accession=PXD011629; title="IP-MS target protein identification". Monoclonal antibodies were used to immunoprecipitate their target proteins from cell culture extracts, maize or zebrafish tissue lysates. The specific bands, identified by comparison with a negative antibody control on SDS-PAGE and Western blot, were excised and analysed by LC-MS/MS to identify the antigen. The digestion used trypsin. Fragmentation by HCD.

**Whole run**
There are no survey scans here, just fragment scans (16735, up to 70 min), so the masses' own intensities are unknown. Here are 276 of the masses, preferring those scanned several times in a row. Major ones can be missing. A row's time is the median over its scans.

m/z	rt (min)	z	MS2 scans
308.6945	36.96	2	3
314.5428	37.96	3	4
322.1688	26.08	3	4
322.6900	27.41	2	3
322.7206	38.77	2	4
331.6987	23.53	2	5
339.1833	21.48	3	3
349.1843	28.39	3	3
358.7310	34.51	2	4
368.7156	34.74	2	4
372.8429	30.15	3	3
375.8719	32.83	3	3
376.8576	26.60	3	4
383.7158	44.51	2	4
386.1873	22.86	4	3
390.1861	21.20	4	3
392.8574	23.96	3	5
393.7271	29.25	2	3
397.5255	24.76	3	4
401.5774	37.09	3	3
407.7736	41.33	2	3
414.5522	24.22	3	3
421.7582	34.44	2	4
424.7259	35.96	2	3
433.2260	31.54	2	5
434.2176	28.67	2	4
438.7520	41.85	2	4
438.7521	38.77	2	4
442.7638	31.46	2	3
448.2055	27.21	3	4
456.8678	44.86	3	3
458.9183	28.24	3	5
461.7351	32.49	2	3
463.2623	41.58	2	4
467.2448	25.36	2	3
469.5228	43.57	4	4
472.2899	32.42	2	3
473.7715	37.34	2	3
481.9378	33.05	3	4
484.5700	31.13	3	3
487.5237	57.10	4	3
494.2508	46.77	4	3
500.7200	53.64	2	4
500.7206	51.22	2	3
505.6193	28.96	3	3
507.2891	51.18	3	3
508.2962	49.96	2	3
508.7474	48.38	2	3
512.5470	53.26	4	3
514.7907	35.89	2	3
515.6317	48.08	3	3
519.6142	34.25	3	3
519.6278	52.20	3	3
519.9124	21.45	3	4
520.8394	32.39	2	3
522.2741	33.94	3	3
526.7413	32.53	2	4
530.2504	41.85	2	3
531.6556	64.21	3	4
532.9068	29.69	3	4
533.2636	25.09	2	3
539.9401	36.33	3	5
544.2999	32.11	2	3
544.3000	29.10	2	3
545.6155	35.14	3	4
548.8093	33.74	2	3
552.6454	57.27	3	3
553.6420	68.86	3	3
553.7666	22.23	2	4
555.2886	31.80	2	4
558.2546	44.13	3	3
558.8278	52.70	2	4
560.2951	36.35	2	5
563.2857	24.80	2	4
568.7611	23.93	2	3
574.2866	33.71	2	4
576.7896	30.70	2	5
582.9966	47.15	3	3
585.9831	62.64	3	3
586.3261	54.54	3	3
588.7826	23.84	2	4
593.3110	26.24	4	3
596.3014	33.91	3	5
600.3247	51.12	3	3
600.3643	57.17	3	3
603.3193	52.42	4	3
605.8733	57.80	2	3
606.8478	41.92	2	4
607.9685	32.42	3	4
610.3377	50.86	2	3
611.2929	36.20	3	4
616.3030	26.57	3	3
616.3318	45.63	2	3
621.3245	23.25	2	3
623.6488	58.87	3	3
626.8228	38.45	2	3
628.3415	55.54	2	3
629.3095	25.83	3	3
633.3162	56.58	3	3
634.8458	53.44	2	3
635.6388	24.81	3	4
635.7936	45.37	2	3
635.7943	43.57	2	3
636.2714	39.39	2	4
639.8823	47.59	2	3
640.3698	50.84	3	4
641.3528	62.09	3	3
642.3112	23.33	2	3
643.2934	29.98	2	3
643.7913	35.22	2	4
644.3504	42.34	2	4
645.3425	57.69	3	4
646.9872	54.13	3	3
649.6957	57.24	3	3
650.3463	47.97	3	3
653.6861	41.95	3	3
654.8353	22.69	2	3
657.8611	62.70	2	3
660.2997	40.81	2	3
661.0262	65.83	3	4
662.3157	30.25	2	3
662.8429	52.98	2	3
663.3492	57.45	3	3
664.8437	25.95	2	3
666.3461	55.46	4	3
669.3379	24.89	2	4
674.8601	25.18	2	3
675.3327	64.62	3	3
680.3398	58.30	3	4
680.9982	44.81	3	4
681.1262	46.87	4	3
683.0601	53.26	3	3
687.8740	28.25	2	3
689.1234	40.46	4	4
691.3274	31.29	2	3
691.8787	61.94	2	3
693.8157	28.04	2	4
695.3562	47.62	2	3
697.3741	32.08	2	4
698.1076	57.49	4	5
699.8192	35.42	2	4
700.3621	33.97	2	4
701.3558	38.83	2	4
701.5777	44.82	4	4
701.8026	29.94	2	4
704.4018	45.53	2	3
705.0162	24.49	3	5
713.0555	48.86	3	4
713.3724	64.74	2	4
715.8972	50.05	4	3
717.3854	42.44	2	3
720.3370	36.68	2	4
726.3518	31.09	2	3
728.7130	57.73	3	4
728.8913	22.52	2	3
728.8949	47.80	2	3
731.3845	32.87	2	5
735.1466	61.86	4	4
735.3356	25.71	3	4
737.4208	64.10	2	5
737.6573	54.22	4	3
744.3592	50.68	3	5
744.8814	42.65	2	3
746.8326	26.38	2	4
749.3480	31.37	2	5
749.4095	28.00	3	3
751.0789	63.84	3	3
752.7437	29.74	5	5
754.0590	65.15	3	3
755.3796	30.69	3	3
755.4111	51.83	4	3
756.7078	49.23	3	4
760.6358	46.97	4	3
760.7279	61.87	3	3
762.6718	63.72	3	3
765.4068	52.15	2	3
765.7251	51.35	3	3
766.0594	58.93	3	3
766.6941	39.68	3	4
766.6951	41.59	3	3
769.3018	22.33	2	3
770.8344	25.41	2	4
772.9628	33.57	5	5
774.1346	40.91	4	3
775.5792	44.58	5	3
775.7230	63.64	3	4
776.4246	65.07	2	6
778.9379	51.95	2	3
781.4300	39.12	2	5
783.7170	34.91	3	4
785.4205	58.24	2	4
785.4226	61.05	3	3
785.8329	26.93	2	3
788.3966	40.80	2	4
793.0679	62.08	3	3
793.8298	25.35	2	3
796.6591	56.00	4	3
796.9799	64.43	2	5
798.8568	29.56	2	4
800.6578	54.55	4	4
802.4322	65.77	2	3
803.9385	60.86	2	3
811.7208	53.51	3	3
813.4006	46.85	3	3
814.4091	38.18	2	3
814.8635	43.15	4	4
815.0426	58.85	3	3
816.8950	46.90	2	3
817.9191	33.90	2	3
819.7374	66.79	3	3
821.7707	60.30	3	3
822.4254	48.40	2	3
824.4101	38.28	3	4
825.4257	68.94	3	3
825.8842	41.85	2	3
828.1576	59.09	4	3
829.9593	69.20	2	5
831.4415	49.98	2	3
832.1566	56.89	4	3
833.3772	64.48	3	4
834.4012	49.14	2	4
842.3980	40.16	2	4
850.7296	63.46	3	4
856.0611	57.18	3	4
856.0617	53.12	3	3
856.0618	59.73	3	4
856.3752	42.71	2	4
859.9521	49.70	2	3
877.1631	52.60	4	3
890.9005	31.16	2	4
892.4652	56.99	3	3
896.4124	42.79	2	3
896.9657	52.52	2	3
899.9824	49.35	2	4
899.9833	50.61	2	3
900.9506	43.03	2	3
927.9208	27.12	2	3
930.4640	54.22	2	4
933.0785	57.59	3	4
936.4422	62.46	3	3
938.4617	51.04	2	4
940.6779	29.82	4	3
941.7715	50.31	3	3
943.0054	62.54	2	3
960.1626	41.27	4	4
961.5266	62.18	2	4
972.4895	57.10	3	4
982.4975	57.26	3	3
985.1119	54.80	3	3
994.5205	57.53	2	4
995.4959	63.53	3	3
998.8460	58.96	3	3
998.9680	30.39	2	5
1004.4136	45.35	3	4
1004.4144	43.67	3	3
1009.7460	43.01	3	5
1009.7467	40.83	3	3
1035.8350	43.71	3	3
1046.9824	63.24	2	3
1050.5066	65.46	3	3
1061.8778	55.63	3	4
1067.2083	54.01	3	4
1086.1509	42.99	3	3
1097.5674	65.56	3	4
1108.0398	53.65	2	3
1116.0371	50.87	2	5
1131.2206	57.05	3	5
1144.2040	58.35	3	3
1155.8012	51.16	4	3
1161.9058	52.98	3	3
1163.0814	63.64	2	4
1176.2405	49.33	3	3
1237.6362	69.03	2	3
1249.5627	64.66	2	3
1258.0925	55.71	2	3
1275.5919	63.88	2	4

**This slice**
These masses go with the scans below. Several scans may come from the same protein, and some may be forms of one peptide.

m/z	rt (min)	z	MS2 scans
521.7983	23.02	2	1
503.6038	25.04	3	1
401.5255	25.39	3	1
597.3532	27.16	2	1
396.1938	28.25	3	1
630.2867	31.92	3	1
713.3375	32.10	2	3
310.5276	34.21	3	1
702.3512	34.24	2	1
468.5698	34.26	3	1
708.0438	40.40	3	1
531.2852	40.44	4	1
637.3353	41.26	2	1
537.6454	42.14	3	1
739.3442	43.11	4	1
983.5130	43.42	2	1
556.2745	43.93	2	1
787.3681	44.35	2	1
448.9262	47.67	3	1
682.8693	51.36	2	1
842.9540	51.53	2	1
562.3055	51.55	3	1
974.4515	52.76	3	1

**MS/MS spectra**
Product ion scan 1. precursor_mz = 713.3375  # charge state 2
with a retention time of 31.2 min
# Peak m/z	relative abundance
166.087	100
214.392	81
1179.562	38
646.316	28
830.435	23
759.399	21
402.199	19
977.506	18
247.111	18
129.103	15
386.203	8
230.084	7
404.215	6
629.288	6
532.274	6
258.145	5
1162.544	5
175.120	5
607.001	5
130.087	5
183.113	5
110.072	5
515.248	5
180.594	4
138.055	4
Plausible peptides:
1) VM(ox)SDFAINQEQK: 0.99
Source protein: Small ribosomal subunit protein mS39 (PTCD3, Q96EY7, Homo sapiens)
Fragment ions:
| m/z | ion |
|---|---|
| 129.103 | y1-H2O |
| 130.087 | y1-NH3 |
| 183.113 | b2-CH4SO |
| 247.111 | b2 |
| 258.145 | y2-NH3 |
| 386.203 | y3-H2O |
| 404.215 | y3 |
| 515.248 | y4-NH3 |
| 532.274 | y4 |
| 629.288 | y5-NH3 |
| 646.316 | y5 |
| 759.399 | y6 |
| 830.435 | y7 |
| 977.506 | y8 |
| 1162.544 | y10-NH3 |
| 1179.562 | y10 |

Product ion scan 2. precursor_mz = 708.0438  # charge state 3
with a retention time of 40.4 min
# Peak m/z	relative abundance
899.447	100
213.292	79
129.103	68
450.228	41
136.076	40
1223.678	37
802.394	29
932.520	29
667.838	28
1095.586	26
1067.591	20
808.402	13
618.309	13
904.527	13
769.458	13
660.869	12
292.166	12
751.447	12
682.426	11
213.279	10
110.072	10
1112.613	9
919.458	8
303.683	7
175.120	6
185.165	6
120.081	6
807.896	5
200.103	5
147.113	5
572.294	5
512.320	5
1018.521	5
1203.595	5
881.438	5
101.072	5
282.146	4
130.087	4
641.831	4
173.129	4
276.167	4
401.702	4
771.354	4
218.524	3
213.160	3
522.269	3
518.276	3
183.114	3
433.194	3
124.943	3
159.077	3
Plausible peptides:
1) RLLEGLSYYKPPSPSSAEK: 0.99
Source protein: Nucleoporin NUP188 (NUP188, Q5SRE5, Homo sapiens)
Fragment ions:
| m/z | ion |
|---|---|
| 129.103 | y1-H2O |
| 130.087 | y1-NH3 |
| 136.076 | imm Y |
| 147.113 | y1 |
| 159.077 | internal SA |
| 276.167 | b5-H2O^2 |
| 282.146 | internal PPS |
| 292.166 | internal YK |
| 401.702 | y8^2 |
| 450.228 | y9^2 |
| 512.320 | b4 |
| 618.309 | y6 |
| 660.869 | b11^2 |
| 682.426 | b6 |
| 751.447 | b7-H2O |
| 769.458 | b7 |
| 802.394 | y8 |
| 881.438 | y9-H2O |
| 899.447 | y9 |
| 904.527 | a8 |
| 932.520 | b8 |
| 1067.591 | a9 |
| 1095.586 | b9 |
| 1223.678 | b10 |

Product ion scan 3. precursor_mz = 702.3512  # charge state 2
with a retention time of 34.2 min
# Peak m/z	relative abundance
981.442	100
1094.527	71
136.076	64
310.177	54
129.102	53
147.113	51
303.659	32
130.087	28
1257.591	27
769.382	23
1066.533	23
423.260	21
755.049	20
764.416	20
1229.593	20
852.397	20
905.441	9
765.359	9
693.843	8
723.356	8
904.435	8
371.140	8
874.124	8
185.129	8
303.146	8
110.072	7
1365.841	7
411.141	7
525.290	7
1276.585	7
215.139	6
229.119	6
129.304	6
Plausible peptides:
1) YRQQFEELYK: 0.99
Source protein: Nucleoporin NUP188 (NUP188, Q5SRE5, Homo sapiens)
Fragment ions:
| m/z | ion |
|---|---|
| 129.102 | y1-H2O |
| 130.087 | y1-NH3 |
| 136.076 | imm Y |
| 147.113 | y1 |
| 303.146 | b2-NH3 |
| 310.177 | y2 |
| 423.260 | y3 |
| 693.843 | precursor-NH3^2 |
| 723.356 | b5 |
| 852.397 | b6 |
| 981.442 | b7 |
| 1066.533 | a8 |
| 1094.527 | b8 |
| 1229.593 | a9 |
| 1257.591 | b9 |

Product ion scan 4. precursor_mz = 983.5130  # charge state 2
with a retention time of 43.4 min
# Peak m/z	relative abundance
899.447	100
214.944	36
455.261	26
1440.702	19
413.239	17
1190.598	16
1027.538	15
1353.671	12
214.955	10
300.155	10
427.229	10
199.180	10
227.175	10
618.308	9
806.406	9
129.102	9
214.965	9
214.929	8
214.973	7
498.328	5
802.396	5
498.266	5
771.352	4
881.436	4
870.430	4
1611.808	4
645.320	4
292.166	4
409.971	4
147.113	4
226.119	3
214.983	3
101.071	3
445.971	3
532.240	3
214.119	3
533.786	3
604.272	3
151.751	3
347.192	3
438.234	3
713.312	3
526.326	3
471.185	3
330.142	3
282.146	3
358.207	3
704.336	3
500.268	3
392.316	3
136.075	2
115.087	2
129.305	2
Relative to scan 2, the neutral mass is about 156.10 Da lighter. Shared peaks include that scan's y1, y6, y8 and y9. Shifted by that mass: scan 2's b6 to 526.326 (b5 here).
Plausible peptides:
1) LLEGLSYYKPPSPSSAEK: 0.99
Source protein: Nucleoporin NUP188 (NUP188, Q5SRE5, Homo sapiens)
Fragment ions:
| m/z | ion |
|---|---|
| 129.102 | y1-H2O |
| 136.075 | imm Y |
| 147.113 | y1 |
| 199.180 | a2 |
| 227.175 | b2 |
| 282.146 | internal PPS |
| 292.166 | internal YK |
| 300.155 | internal LEG |
| 347.192 | y3 |
| 413.239 | b4 |
| 498.328 | a5 |
| 526.326 | b5 |
| 618.308 | y6 |
| 802.396 | y8 |
| 870.430 | y16^2 |
| 881.436 | y9-H2O |
| 899.447 | y9 |
| 1027.538 | y10 |
| 1190.598 | y11 |
| 1353.671 | y12 |
| 1440.702 | y13 |

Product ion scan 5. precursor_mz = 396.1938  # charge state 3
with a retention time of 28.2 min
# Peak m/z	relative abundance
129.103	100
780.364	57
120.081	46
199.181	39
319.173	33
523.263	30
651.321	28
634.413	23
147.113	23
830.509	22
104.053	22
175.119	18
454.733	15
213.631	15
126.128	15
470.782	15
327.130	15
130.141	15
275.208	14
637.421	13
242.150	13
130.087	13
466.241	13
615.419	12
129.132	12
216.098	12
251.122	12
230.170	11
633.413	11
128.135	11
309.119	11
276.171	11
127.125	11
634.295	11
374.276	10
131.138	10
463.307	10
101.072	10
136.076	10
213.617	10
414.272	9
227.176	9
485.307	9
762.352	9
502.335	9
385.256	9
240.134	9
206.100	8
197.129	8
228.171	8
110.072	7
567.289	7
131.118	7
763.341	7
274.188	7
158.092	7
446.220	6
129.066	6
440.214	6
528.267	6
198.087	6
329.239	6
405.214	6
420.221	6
Plausible peptides:
1) MFKEQGFGSR: 0.99
Source protein: Nucleoporin NUP188 (NUP188, Q5SRE5, Homo sapiens)
Fragment ions:
| m/z | ion |
|---|---|
| 101.072 | imm Q |
| 104.053 | imm M |
| 120.081 | imm F |
| 158.092 | y1-NH3 |
| 175.119 | y1 |
| 251.122 | a2 |
| 319.173 | y3 |
| 405.214 | internal FKE |
| 446.220 | y8-NH3^2 |
| 454.733 | y8^2 |
| 466.241 | y4 |
| 523.263 | y5 |
| 528.267 | y9^2 |
| 634.295 | y6-NH3 |
| 651.321 | y6 |
| 762.352 | y7-H2O |
| 763.341 | y7-NH3 |
| 780.364 | y7 |
Probable co-eluting peptide: LLQSQLQVKK/3 at m/z 395.58, with y1 147.113, b2 227.176, y2 275.208, y3 374.276, y4 502.335, y5 615.419, y7 830.509

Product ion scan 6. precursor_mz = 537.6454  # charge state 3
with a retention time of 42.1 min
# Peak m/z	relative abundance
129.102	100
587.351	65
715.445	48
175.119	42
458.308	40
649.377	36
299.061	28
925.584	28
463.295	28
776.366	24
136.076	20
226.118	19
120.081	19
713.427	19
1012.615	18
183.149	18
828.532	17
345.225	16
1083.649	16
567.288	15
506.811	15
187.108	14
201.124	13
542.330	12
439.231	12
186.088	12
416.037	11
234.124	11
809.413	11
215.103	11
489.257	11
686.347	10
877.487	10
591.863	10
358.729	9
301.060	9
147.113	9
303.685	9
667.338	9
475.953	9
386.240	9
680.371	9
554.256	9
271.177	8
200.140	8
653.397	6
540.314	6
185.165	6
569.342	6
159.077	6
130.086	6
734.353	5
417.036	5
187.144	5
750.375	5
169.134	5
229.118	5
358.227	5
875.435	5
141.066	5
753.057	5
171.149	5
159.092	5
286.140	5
Plausible peptides:
1) ANKDVASPLKELGLR: 0.99
Source protein: Nucleoporin NUP188 (NUP188, Q5SRE5, Homo sapiens)
Fragment ions:
| m/z | ion |
|---|---|
| 141.066 | internal AS-H2O |
| 159.077 | internal AS |
| 175.119 | y1 |
| 186.088 | b2 |
| 187.108 | internal DV-CO |
| 215.103 | internal DV |
| 271.177 | y2-NH3 |
| 286.140 | internal DVA |
| 345.225 | y3 |
| 358.227 | y6^2 |
| 458.308 | y4 |
| 463.295 | y8^2 |
| 475.953 | y13^3 |
| 506.811 | y9^2 |
| 542.330 | y10^2 |
| 569.342 | y5-H2O |
| 587.351 | y5 |
| 591.863 | y11^2 |
| 649.377 | y12^2 |
| 686.347 | b7 |
| 713.427 | y13^2 |
| 715.445 | y6 |
| 828.532 | y7 |
| 925.584 | y8 |
| 1012.615 | y9 |
| 1083.649 | y10 |

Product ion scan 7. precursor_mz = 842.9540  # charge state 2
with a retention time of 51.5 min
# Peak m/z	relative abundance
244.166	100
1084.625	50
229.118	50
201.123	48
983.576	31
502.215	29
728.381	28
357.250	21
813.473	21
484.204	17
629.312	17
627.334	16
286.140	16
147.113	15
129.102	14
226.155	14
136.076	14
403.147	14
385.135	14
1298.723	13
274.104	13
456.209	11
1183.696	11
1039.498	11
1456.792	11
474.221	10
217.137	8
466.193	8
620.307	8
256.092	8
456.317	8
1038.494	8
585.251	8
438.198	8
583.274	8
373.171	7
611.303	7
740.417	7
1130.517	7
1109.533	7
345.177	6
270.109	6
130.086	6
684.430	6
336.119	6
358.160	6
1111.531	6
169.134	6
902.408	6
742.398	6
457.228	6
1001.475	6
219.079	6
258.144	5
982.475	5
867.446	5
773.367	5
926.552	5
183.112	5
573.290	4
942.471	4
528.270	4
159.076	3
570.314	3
Plausible peptides:
1) VEGTDVTGIEEVVIPK: 0.99
Source protein: Small ribosomal subunit protein mS39 (PTCD3, Q96EY7, Homo sapiens)
Fragment ions:
| m/z | ion |
|---|---|
| 129.102 | y1-H2O |
| 130.086 | y1-NH3 |
| 147.113 | y1 |
| 159.076 | internal GT |
| 201.123 | a2 |
| 226.155 | y2-H2O |
| 229.118 | b2 |
| 244.166 | y2 |
| 256.092 | internal GTD-H2O |
| 258.144 | a3 |
| 274.104 | internal GTD |
| 286.140 | b3 |
| 357.250 | y3 |
| 358.160 | internal EEV |
| 373.171 | internal GTDV |
| 403.147 | internal EGTD |
| 456.317 | y4 |
| 457.228 | internal EEVV |
| 474.221 | a5 |
| 484.204 | b5-H2O |
| 502.215 | b5 |
| 583.274 | b6-H2O |
| 684.430 | y6 |
| 813.473 | y7 |
| 926.552 | y8 |
| 983.576 | y9 |
| 1001.475 | b10 |
| 1084.625 | y10 |
| 1130.517 | b11 |
| 1183.696 | y11 |
| 1298.723 | y12 |
| 1456.792 | y14 |

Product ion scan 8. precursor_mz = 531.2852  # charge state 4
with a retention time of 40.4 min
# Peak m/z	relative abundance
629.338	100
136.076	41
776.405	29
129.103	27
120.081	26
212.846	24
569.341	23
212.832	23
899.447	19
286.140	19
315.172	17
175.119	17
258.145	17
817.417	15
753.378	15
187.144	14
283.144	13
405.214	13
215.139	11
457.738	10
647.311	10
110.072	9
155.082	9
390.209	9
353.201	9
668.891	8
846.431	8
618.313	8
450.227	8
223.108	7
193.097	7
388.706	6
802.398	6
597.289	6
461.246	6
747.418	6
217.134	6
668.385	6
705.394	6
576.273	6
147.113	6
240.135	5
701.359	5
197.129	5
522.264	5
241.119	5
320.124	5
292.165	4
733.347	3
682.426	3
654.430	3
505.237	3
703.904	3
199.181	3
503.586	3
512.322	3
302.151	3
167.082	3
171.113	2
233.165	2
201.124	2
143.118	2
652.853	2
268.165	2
Same neutral mass as scan 2, at another charge and at about the same time. Shared peaks include scan 2's b4, b6, y1, y6, y8, y9 and y9^2.
Plausible peptides:
1) RLLEGLSYYKPPSPSSAEK: 0.90
Source protein: Nucleoporin NUP188 (NUP188, Q5SRE5, Homo sapiens)
Fragment ions:
| m/z | ion |
|---|---|
| 129.103 | y1-H2O |
| 136.076 | imm Y |
| 147.113 | y1 |
| 258.145 | y2-H2O |
| 450.227 | y9^2 |
| 512.322 | b4 |
| 569.341 | b5 |
| 618.313 | y6 |
| 654.430 | a6 |
| 682.426 | b6 |
| 802.398 | y8 |
| 899.447 | y9 |

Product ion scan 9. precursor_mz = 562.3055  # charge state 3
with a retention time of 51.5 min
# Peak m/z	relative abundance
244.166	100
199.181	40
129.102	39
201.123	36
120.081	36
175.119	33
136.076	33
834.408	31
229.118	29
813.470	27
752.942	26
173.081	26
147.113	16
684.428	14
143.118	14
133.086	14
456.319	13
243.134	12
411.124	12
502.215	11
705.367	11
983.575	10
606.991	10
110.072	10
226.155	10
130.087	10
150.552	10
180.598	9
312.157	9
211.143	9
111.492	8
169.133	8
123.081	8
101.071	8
The same neutral mass as scan 7, at another charge and at about the same time. Recurring here: scan 7's b2, b5, y1, y2, y4, y6, y7 and y9.
Plausible peptides:
1) VEGTDVTGIEEVVIPK: 0.99
Source protein: Small ribosomal subunit protein mS39 (PTCD3, Q96EY7, Homo sapiens)
Fragment ions:
| m/z | ion |
|---|---|
| 129.102 | y1-H2O |
| 130.087 | y1-NH3 |
| 147.113 | y1 |
| 201.123 | a2 |
| 226.155 | y2-H2O |
| 229.118 | b2 |
| 244.166 | y2 |
| 456.319 | y4 |
| 502.215 | b5 |
| 684.428 | y6 |
| 813.470 | y7 |
| 983.575 | y9 |

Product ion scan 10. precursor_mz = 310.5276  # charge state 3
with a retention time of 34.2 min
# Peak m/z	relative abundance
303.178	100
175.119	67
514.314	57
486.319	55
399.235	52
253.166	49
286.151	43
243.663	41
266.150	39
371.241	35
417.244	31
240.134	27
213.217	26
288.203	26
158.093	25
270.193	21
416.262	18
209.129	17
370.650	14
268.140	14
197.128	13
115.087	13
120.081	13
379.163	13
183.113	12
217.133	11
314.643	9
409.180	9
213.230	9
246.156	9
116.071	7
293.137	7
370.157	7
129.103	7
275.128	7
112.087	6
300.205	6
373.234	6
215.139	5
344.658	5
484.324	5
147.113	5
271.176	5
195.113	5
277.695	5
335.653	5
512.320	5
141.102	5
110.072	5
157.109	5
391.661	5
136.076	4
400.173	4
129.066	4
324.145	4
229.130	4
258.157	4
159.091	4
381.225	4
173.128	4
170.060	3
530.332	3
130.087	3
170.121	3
Plausible peptides:
1) LRPFLGAR: 0.99
Source protein: Transmembrane protein 131 (TMEM131, Q92545, Homo sapiens)
Fragment ions:
| m/z | ion |
|---|---|
| 112.087 | imm R-NH3 |
| 120.081 | imm F |
| 129.066 | internal GA |
| 157.109 | y1-H2O |
| 158.093 | y1-NH3 |
| 175.119 | y1 |
| 229.130 | y2-NH3 |
| 246.156 | y2 |
| 253.166 | b2-NH3 |
| 270.193 | b2 |
| 286.151 | y3-NH3 |
| 303.178 | y3 |
| 399.235 | y4-NH3 |
| 416.262 | y4 |
| 486.319 | a4 |
| 514.314 | b4 |

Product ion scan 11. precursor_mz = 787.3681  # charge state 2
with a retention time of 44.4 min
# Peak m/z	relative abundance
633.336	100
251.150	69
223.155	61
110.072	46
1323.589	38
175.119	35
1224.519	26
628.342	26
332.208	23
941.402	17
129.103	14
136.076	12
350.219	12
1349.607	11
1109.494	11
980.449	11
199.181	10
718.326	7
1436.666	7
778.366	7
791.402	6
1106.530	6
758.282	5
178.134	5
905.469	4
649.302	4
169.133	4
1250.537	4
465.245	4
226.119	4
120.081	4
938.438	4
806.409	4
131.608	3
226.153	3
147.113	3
Plausible peptides:
1) HLVDETMDPFVDR: 0.99
Source protein: Nucleoporin NUP188 (NUP188, Q5SRE5, Homo sapiens)
Fragment ions:
| m/z | ion |
|---|---|
| 110.072 | imm H |
| 120.081 | imm F |
| 175.119 | y1 |
| 223.155 | a2 |
| 251.150 | b2 |
| 332.208 | b3-H2O |
| 350.219 | b3 |
| 465.245 | b4 |
| 633.336 | y5 |
| 778.366 | precursor-H2O^2 |
| 941.402 | b8 |
| 980.449 | y8 |
| 1109.494 | y9 |
| 1224.519 | y10 |
| 1323.589 | y11 |
| 1436.666 | y12 |

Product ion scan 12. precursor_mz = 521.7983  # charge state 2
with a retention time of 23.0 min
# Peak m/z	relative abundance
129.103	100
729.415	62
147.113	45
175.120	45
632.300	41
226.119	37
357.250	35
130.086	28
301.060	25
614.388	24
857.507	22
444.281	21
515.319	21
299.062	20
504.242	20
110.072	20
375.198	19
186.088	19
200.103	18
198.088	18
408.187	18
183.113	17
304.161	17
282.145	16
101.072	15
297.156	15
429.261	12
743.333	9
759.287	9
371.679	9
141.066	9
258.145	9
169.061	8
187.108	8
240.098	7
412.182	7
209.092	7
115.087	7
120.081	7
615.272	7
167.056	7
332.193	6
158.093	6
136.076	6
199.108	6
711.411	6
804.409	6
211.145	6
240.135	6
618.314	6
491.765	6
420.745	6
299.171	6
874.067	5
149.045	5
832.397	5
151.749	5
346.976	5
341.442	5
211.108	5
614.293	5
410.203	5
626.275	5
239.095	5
Against scan 6, this peptide measures about 568.33 Da lighter. The peaks in common include scan 6's b2. Moved by the same mass, divided by the ion's charge: that scan's y6 to 147.113 (y1 here), y8 to 357.250 (y3 here), y9 to 444.281 (y4 here), y10 to 515.319 (y5 here), y13^2 to 429.261 (y8^2 here).
Plausible peptides:
1) ANKDVASPLK: 0.99
Source protein: Nucleoporin NUP188 (NUP188, Q5SRE5, Homo sapiens)
Fragment ions:
| m/z | ion |
|---|---|
| 129.103 | y1-H2O |
| 130.086 | y1-NH3 |
| 147.113 | y1 |
| 158.093 | a2 |
| 169.061 | b2-NH3 |
| 186.088 | b2 |
| 240.135 | internal VAS-H2O |
| 258.145 | internal VAS |
| 297.156 | b3-NH3 |
| 357.250 | y3 |
| 412.182 | b4-NH3 |
| 420.745 | y8-NH3^2 |
| 429.261 | y8^2 |
| 444.281 | y4 |
| 515.319 | y5 |
| 614.388 | y6 |
| 711.411 | y7-H2O |
| 729.415 | y7 |
| 857.507 | y8 |

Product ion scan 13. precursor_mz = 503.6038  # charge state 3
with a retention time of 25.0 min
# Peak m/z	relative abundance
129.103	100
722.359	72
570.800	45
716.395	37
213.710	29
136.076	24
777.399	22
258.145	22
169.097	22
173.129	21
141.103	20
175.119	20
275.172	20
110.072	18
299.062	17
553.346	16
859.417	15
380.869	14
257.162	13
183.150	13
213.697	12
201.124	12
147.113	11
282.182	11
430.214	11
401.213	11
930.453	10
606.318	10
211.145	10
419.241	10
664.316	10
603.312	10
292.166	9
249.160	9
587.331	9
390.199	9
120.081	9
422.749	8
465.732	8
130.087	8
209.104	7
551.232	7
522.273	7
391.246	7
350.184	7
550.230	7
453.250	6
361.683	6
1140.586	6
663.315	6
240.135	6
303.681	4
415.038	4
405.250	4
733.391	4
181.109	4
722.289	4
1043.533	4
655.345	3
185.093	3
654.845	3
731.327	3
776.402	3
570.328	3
Plausible peptides:
1) LSPAPLAHPSHPER: 0.99
Source protein: Transmembrane protein 131 (TMEM131, Q92545, Homo sapiens)
Fragment ions:
| m/z | ion |
|---|---|
| 110.072 | imm H |
| 173.129 | a2 |
| 175.119 | y1 |
| 201.124 | b2 |
| 282.182 | internal APL |
| 361.683 | y6^2 |
| 401.213 | y3 |
| 419.241 | internal PLAH |
| 430.214 | y7^2 |
| 465.732 | y8^2 |
| 522.273 | y9^2 |
| 570.800 | y10^2 |
| 587.331 | internal PAPLAH |
| 606.318 | y11^2 |
| 654.845 | y12^2 |
| 655.345 | y12^2+i |
| 722.359 | y6 |
| 859.417 | y7 |
| 930.453 | y8 |
| 1043.533 | y9 |
| 1140.586 | y10 |
Probable co-eluting peptide: YKLNVDQK/2 at m/z 504.28, with y1 147.113, y2 275.172, b2 292.166, y3 390.199, b3 405.250, y5 603.312, y6 716.395, b6 733.391

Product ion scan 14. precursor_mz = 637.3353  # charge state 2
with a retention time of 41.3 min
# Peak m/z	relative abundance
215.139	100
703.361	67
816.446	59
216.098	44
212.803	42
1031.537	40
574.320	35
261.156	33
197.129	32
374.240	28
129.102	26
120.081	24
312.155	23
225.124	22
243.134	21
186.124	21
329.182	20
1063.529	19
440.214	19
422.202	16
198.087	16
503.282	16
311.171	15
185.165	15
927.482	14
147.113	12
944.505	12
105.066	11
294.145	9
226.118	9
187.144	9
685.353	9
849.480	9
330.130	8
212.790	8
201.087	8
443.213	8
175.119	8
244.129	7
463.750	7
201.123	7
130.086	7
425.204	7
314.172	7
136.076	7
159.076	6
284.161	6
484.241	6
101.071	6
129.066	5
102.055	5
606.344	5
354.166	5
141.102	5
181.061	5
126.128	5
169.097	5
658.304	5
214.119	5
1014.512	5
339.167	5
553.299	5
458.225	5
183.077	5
Plausible peptides:
1) ELSQIEAELNK: 0.99
Source protein: Nucleoporin NUP188 (NUP188, Q5SRE5, Homo sapiens)
Fragment ions:
| m/z | ion |
|---|---|
| 101.071 | imm Q |
| 102.055 | a1 |
| 129.102 | y1-H2O |
| 130.086 | y1-NH3 |
| 147.113 | y1 |
| 183.077 | internal EA-H2O |
| 198.087 | internal SQ-H2O |
| 201.087 | internal EA |
| 201.123 | internal LS |
| 215.139 | a2 |
| 216.098 | internal SQ |
| 225.124 | b2-H2O |
| 243.134 | b2 |
| 244.129 | y2-NH3 |
| 261.156 | y2 |
| 311.171 | internal LSQ-H2O |
| 312.155 | b3-H2O |
| 314.172 | internal IEA |
| 329.182 | internal LSQ |
| 330.130 | internal EAE |
| 374.240 | y3 |
| 440.214 | b4-H2O |
| 443.213 | internal IEAE |
| 458.225 | b4 |
| 463.750 | y8-H2O^2 |
| 503.282 | y4 |
| 553.299 | b5-H2O |
| 574.320 | y5 |
| 685.353 | y6-H2O |
| 703.361 | y6 |
| 816.446 | y7 |
| 927.482 | y8-NH3 |
| 944.505 | y8 |
| 1014.512 | y9-NH3 |
| 1031.537 | y9 |

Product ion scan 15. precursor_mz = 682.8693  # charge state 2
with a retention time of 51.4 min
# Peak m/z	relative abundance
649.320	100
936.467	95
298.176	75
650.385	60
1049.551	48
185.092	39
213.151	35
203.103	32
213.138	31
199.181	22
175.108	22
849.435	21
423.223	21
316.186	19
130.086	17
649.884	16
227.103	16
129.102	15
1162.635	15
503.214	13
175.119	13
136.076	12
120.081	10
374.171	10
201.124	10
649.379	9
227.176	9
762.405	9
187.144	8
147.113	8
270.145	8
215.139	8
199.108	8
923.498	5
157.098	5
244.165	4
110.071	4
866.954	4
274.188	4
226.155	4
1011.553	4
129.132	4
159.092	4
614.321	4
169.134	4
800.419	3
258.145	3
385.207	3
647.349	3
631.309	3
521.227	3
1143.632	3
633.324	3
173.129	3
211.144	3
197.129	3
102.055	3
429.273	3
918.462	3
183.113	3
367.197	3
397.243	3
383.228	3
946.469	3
Plausible peptides:
1) TTIISSLPEFEK: 0.99
Source protein: Transmembrane protein 131 (TMEM131, Q92545, Homo sapiens)
Fragment ions:
| m/z | ion |
|---|---|
| 102.055 | imm E |
| 120.081 | imm F |
| 129.102 | y1-H2O |
| 130.086 | y1-NH3 |
| 147.113 | y1 |
| 173.129 | internal IS-CO |
| 175.108 | a2 |
| 183.113 | internal IS-H2O |
| 185.092 | b2-H2O |
| 187.144 | internal TI-CO |
| 197.129 | internal TI-H2O |
| 199.108 | internal PE-CO |
| 199.181 | internal II-CO |
| 201.124 | internal IS |
| 203.103 | b2 |
| 211.144 | internal LP |
| 215.139 | internal TI |
| 227.103 | internal PE |
| 227.176 | internal II |
| 258.145 | y2-H2O |
| 298.176 | b3-H2O |
| 316.186 | b3 |
| 374.171 | internal PEF |
| 385.207 | internal SSLP |
| 423.223 | y3 |
| 429.273 | b4 |
| 503.214 | internal PEFE |
| 631.309 | y5-H2O |
| 649.320 | y5 |
| 762.405 | y6 |
| 849.435 | y7 |
| 918.462 | y8-H2O |
| 936.467 | y8 |
| 1049.551 | y9 |
| 1162.635 | y10 |

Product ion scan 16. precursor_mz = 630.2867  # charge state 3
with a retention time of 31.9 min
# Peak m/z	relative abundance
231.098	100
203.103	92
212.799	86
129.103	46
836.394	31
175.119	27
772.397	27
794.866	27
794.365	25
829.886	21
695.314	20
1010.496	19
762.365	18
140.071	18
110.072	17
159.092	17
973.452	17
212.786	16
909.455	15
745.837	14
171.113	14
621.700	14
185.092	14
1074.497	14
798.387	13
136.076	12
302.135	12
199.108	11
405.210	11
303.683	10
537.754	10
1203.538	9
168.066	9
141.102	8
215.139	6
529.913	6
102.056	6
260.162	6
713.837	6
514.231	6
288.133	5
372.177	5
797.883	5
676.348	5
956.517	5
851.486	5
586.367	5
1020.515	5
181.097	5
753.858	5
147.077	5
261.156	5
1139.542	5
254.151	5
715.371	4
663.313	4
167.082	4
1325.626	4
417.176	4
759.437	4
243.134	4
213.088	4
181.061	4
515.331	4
Plausible peptides:
1) TEAPTWETHGNLM(ox)TER: 0.99
Source protein: Nucleoporin NUP188 (NUP188, Q5SRE5, Homo sapiens)
Fragment ions:
| m/z | ion |
|---|---|
| 102.056 | imm E |
| 110.072 | imm H |
| 159.092 | imm W |
| 171.113 | internal PT-CO |
| 175.119 | y1 |
| 181.097 | internal PT-H2O |
| 199.108 | internal PT |
| 203.103 | a2 |
| 213.088 | b2-H2O |
| 231.098 | b2 |
| 288.133 | internal TW |
| 302.135 | b3 |
| 405.210 | y3 |
| 417.176 | internal TWE |
| 514.231 | internal PTWE |
| 529.913 | y13^3 |
| 537.754 | y9^2 |
| 663.313 | y11-CH4SO^2 |
| 695.314 | y11^2 |
| 713.837 | y12-CH4SO^2 |
| 715.371 | y6-CH4SO |
| 745.837 | y12^2 |
| 762.365 | y13-CH4SO^2 |
| 772.397 | y7-CH4SO |
| 794.365 | y13^2 |
| 794.866 | y13^2+i |
| 797.883 | y14-CH4SO^2 |
| 829.886 | y14^2 |
| 836.394 | y7 |
| 909.455 | y8-CH4SO |
| 973.452 | y8 |
| 1010.496 | y9-CH4SO |
| 1074.497 | y9 |
| 1139.542 | y10-CH4SO |
| 1203.538 | y10 |
| 1325.626 | y11-CH4SO |

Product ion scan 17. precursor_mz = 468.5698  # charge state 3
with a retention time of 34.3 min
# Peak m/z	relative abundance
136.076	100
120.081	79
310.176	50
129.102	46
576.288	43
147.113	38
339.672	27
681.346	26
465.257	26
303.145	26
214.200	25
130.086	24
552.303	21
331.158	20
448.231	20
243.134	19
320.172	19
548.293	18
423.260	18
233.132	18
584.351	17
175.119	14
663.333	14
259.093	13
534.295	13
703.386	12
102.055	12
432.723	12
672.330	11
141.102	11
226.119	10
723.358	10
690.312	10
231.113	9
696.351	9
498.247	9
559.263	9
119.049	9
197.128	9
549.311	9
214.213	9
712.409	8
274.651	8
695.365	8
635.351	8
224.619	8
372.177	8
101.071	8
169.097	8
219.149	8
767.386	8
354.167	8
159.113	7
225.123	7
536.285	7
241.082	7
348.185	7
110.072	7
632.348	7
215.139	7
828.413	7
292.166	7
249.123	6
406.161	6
The same neutral mass as scan 3, at another charge and at about the same time. The peaks in common include that scan's b5, y1, y2 and y3.
Plausible peptides:
1) YRQQFEELYK: 0.99
Source protein: Nucleoporin NUP188 (NUP188, Q5SRE5, Homo sapiens)
Fragment ions:
| m/z | ion |
|---|---|
| 101.071 | imm Q |
| 102.055 | imm E |
| 120.081 | imm F |
| 129.102 | y1-H2O |
| 130.086 | y1-NH3 |
| 136.076 | imm Y |
| 147.113 | y1 |
| 215.139 | internal EL-CO |
| 224.619 | b3^2 |
| 225.123 | internal EL-H2O |
| 241.082 | internal EE-H2O |
| 243.134 | internal EL |
| 259.093 | internal EE |
| 292.166 | y2-H2O |
| 303.145 | b2-NH3 |
| 310.176 | y2 |
| 320.172 | b2 |
| 354.167 | internal EEL-H2O |
| 372.177 | internal EEL |
| 406.161 | internal FEE |
| 423.260 | y3 |
| 448.231 | b3 |
| 534.295 | y4-H2O |
| 548.293 | a4 |
| 552.303 | y4 |
| 559.263 | b4-NH3 |
| 576.288 | b4 |
| 663.333 | y5-H2O |
| 681.346 | y5 |
| 695.365 | a5 |
| 723.358 | b5 |
| 828.413 | y6 |

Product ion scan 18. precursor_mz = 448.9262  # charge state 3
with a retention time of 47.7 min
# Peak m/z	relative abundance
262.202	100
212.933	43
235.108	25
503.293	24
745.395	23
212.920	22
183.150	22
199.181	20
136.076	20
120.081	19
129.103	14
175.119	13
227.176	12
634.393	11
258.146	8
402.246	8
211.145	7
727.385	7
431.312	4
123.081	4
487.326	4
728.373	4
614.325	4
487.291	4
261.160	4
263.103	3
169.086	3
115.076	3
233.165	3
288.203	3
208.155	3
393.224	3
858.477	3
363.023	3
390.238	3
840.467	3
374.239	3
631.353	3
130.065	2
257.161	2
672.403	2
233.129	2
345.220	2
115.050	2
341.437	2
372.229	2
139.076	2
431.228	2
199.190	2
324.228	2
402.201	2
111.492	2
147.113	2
Plausible peptides:
1) LLYPLGGQTNLR: 0.99
Source protein: Nucleoporin NUP188 (NUP188, Q5SRE5, Homo sapiens)
Fragment ions:
| m/z | ion |
|---|---|
| 136.076 | imm Y |
| 175.119 | y1 |
| 199.181 | a2 |
| 227.176 | b2 |
| 288.203 | y2 |
| 372.229 | b3-H2O |
| 390.238 | b3 |
| 402.246 | y3 |
| 431.228 | internal YPLG |
| 487.291 | b4 |
| 503.293 | y4 |
| 614.325 | y5-NH3 |
| 631.353 | y5 |
| 727.385 | y7-H2O |
| 728.373 | y7-NH3 |
| 745.395 | y7 |
| 840.467 | y8-H2O |
| 858.477 | y8 |

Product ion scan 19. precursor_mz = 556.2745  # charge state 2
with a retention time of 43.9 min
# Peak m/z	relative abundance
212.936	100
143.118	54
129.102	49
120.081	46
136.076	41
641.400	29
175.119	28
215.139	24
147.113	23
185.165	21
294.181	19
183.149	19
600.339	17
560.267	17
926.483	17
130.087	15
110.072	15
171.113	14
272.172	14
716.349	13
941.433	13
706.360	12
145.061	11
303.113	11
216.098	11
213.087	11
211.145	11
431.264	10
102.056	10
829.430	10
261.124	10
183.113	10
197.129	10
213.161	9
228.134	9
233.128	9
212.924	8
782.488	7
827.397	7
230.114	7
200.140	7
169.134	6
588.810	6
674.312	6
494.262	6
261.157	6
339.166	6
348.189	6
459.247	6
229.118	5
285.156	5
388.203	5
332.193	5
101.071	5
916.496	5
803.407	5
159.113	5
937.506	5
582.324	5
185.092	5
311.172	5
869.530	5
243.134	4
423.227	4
Plausible peptides:
1) GINGFEAEFK: 0.99
Source protein: T cell receptor alpha variable 8-2 (TRAV8-2, A0A0B4J237, Homo sapiens) (or a close relative)
Fragment ions:
| m/z | ion |
|---|---|
| 102.056 | imm E |
| 120.081 | imm F |
| 129.102 | y1-H2O |
| 130.087 | y1-NH3 |
| 143.118 | a2 |
| 147.113 | y1 |
| 171.113 | b2 |
| 285.156 | b3 |
| 294.181 | y2 |
| 423.227 | y3 |
| 494.262 | y4 |
| 827.397 | y7 |
| 941.433 | y8 |

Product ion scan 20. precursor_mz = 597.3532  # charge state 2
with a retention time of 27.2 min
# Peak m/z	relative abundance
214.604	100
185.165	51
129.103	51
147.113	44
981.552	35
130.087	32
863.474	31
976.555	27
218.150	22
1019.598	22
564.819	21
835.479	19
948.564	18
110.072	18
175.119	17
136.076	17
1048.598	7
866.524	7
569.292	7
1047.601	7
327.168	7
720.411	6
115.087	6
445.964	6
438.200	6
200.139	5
Plausible peptides:
1) LVDNRPPALAK: 0.99
Source protein: Transmembrane protein 131 (TMEM131, Q92545, Homo sapiens)
Fragment ions:
| m/z | ion |
|---|---|
| 129.103 | y1-H2O |
| 130.087 | y1-NH3 |
| 147.113 | y1 |
| 185.165 | a2 |
| 200.139 | y2-H2O |
| 218.150 | y2 |
| 835.479 | a8 |
| 863.474 | b8 |
| 866.524 | y8 |
| 948.564 | a9 |
| 976.555 | b9 |
| 981.552 | y9 |
| 1019.598 | a10 |
| 1047.601 | b10 |
| 1048.598 | b10+i |

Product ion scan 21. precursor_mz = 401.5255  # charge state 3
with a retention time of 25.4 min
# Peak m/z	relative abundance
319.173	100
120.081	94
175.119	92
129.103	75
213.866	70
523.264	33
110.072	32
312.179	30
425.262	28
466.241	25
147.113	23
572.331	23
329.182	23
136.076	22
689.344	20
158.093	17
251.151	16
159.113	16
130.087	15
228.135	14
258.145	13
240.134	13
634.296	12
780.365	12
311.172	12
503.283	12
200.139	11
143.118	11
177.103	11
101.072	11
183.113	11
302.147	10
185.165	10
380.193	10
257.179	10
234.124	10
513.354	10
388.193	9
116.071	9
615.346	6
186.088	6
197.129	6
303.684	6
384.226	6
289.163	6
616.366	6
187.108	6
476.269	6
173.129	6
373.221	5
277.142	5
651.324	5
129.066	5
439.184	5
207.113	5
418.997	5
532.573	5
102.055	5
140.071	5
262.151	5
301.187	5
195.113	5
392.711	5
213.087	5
Compared with scan 5, the neutral mass is about 16.00 Da heavier. Shared peaks include scan 5's y1, y3, y4, y5, y6 and y7.
Plausible peptides:
1) M(ox)FKEQGFGSR: 0.99
Source protein: Nucleoporin NUP188 (NUP188, Q5SRE5, Homo sapiens)
Fragment ions:
| m/z | ion |
|---|---|
| 101.072 | imm Q |
| 102.055 | imm E |
| 120.081 | imm F |
| 158.093 | y1-NH3 |
| 175.119 | y1 |
| 262.151 | y2 |
| 302.147 | y3-NH3 |
| 319.173 | y3 |
| 380.193 | precursor-CH4SO^3 |
| 466.241 | y4 |
| 523.264 | y5 |
| 634.296 | y6-NH3 |
| 651.324 | y6 |
| 780.365 | y7 |

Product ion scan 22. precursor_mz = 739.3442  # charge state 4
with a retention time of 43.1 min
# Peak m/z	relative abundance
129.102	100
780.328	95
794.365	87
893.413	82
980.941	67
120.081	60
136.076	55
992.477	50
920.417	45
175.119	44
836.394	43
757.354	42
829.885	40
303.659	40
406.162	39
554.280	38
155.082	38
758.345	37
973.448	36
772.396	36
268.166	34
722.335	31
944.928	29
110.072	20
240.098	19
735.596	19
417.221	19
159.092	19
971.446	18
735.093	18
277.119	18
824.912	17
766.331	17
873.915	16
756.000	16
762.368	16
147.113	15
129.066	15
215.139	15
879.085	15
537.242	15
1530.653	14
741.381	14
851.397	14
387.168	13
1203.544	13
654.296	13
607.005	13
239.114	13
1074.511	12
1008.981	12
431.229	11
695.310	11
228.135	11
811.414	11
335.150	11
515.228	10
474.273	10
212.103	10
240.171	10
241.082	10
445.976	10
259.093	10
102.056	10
Compared with scan 16, the neutral mass is about 1065.51 Da heavier. Shared peaks include that scan's y1, y7, y8, y9, y10, y11^2, y13^2 and y14^2.
Plausible peptides:
1) QQFEELYKTEAPTWETHGNLM(ox)TER: 0.90
Source protein: Nucleoporin NUP188 (NUP188, Q5SRE5, Homo sapiens)
Fragment ions:
| m/z | ion |
|---|---|
| 102.056 | imm E |
| 110.072 | imm H |
| 120.081 | imm F |
| 136.076 | imm Y |
| 159.092 | imm W |
| 175.119 | y1 |
| 239.114 | b2-H2O |
| 240.098 | b2-NH3 |
| 387.168 | b3-NH3 |
| 406.162 | internal FEE |
| 515.228 | b4-H2O |
| 695.310 | y11^2 |
| 735.093 | precursor-NH3^4 |
| 757.354 | b6-H2O |
| 758.345 | b6-NH3 |
| 762.368 | y13-CH4SO^2 |
| 772.396 | y7-CH4SO |
| 794.365 | y13^2 |
| 829.885 | y14^2 |
| 836.394 | y7 |
| 920.417 | b7-H2O |
| 944.928 | y16^2 |
| 973.448 | y8 |
| 1008.981 | y17^2 |
| 1074.511 | y9 |
| 1203.544 | y10 |

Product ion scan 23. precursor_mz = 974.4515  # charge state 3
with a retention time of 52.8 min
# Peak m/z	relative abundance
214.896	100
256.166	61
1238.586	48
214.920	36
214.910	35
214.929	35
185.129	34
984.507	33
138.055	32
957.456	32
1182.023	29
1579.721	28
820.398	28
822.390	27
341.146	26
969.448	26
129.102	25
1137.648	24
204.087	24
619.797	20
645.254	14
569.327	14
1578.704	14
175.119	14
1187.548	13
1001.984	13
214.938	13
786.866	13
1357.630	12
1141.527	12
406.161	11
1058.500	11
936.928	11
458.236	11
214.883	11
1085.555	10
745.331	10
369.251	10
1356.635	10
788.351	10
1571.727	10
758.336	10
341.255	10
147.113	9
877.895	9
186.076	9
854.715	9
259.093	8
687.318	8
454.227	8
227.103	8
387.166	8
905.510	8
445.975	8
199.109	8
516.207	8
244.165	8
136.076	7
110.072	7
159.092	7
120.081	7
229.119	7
Plausible peptides:
1) (pyro)-QQFEELYKTEAPTWETHGNLMTER: 0.99
Source protein: Nucleoporin NUP188 (NUP188, Q5SRE5, Homo sapiens)
Fragment ions:
| m/z | ion |
|---|---|
| 110.072 | imm H |
| 120.081 | imm F |
| 136.076 | imm Y |
| 159.092 | imm W |
| 175.119 | y1 |
| 387.166 | b3 |
| 516.207 | b4 |
| 645.254 | b5 |
| 687.318 | y11^2 |
| 758.336 | b6 |
| 820.398 | y7 |
| 877.895 | y15-NH3^2 |
| 936.928 | y16^2 |
| 957.456 | y8 |
| 1058.500 | y9 |
| 1187.548 | y10 |
| 1571.727 | y13 |

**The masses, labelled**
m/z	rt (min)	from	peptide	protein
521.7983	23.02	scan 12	ANKDVASPLK	NUP188
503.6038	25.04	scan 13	LSPAPLAHPSHPER	TMEM131
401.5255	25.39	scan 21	M(ox)FKEQGFGSR	NUP188
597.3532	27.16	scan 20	LVDNRPPALAK	TMEM131
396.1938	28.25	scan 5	MFKEQGFGSR	NUP188
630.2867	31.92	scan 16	TEAPTWETHGNLM(ox)TER	NUP188
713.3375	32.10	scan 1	VM(ox)SDFAINQEQK	PTCD3
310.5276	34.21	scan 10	LRPFLGAR	TMEM131
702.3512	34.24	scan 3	YRQQFEELYK	NUP188
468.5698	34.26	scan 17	YRQQFEELYK	NUP188
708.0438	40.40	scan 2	RLLEGLSYYKPPSPSSAEK	NUP188
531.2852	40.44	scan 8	RLLEGLSYYKPPSPSSAEK	NUP188
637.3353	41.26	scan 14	ELSQIEAELNK	NUP188
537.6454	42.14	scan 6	ANKDVASPLKELGLR	NUP188
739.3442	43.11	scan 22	QQFEELYKTEAPTWETHGNLM(ox)TER	NUP188
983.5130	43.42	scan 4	LLEGLSYYKPPSPSSAEK	NUP188
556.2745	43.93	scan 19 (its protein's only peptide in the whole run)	GINGFEAEFK	TRAV8-2 (or a close relative) (rests on one peptide)
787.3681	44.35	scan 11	HLVDETMDPFVDR	NUP188
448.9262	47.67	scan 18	LLYPLGGQTNLR	NUP188
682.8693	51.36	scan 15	TTIISSLPEFEK	TMEM131
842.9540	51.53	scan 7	VEGTDVTGIEEVVIPK	PTCD3
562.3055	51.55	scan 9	VEGTDVTGIEEVVIPK	PTCD3
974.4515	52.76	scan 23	(pyro)-QQFEELYKTEAPTWETHGNLMTER	NUP188

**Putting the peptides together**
- Scans 1, 7 and 9: 2 peptides of Small ribosomal subunit protein mS39 (PTCD3, Q96EY7, Homo sapiens). These scans cover residues 46-61 and 649-660 of its 689 residues.
- Scans 2, 3, 4, 5, 6, 8, 11, 12, 14, 16, 17, 18, 21, 22 and 23: 11 peptides of Nucleoporin NUP188 (NUP188, Q5SRE5, Homo sapiens). These scans cover residues 28-38, 42-60, 63-77, 173-198, 238-247, 252-264 and 501-512 of its 1749 residues.
- Scans 10, 13, 15 and 20: 4 peptides of Transmembrane protein 131 (TMEM131, Q92545, Homo sapiens). These scans cover residues 212-219, 602-613, 1321-1334 and 1529-1539 of its 1883 residues.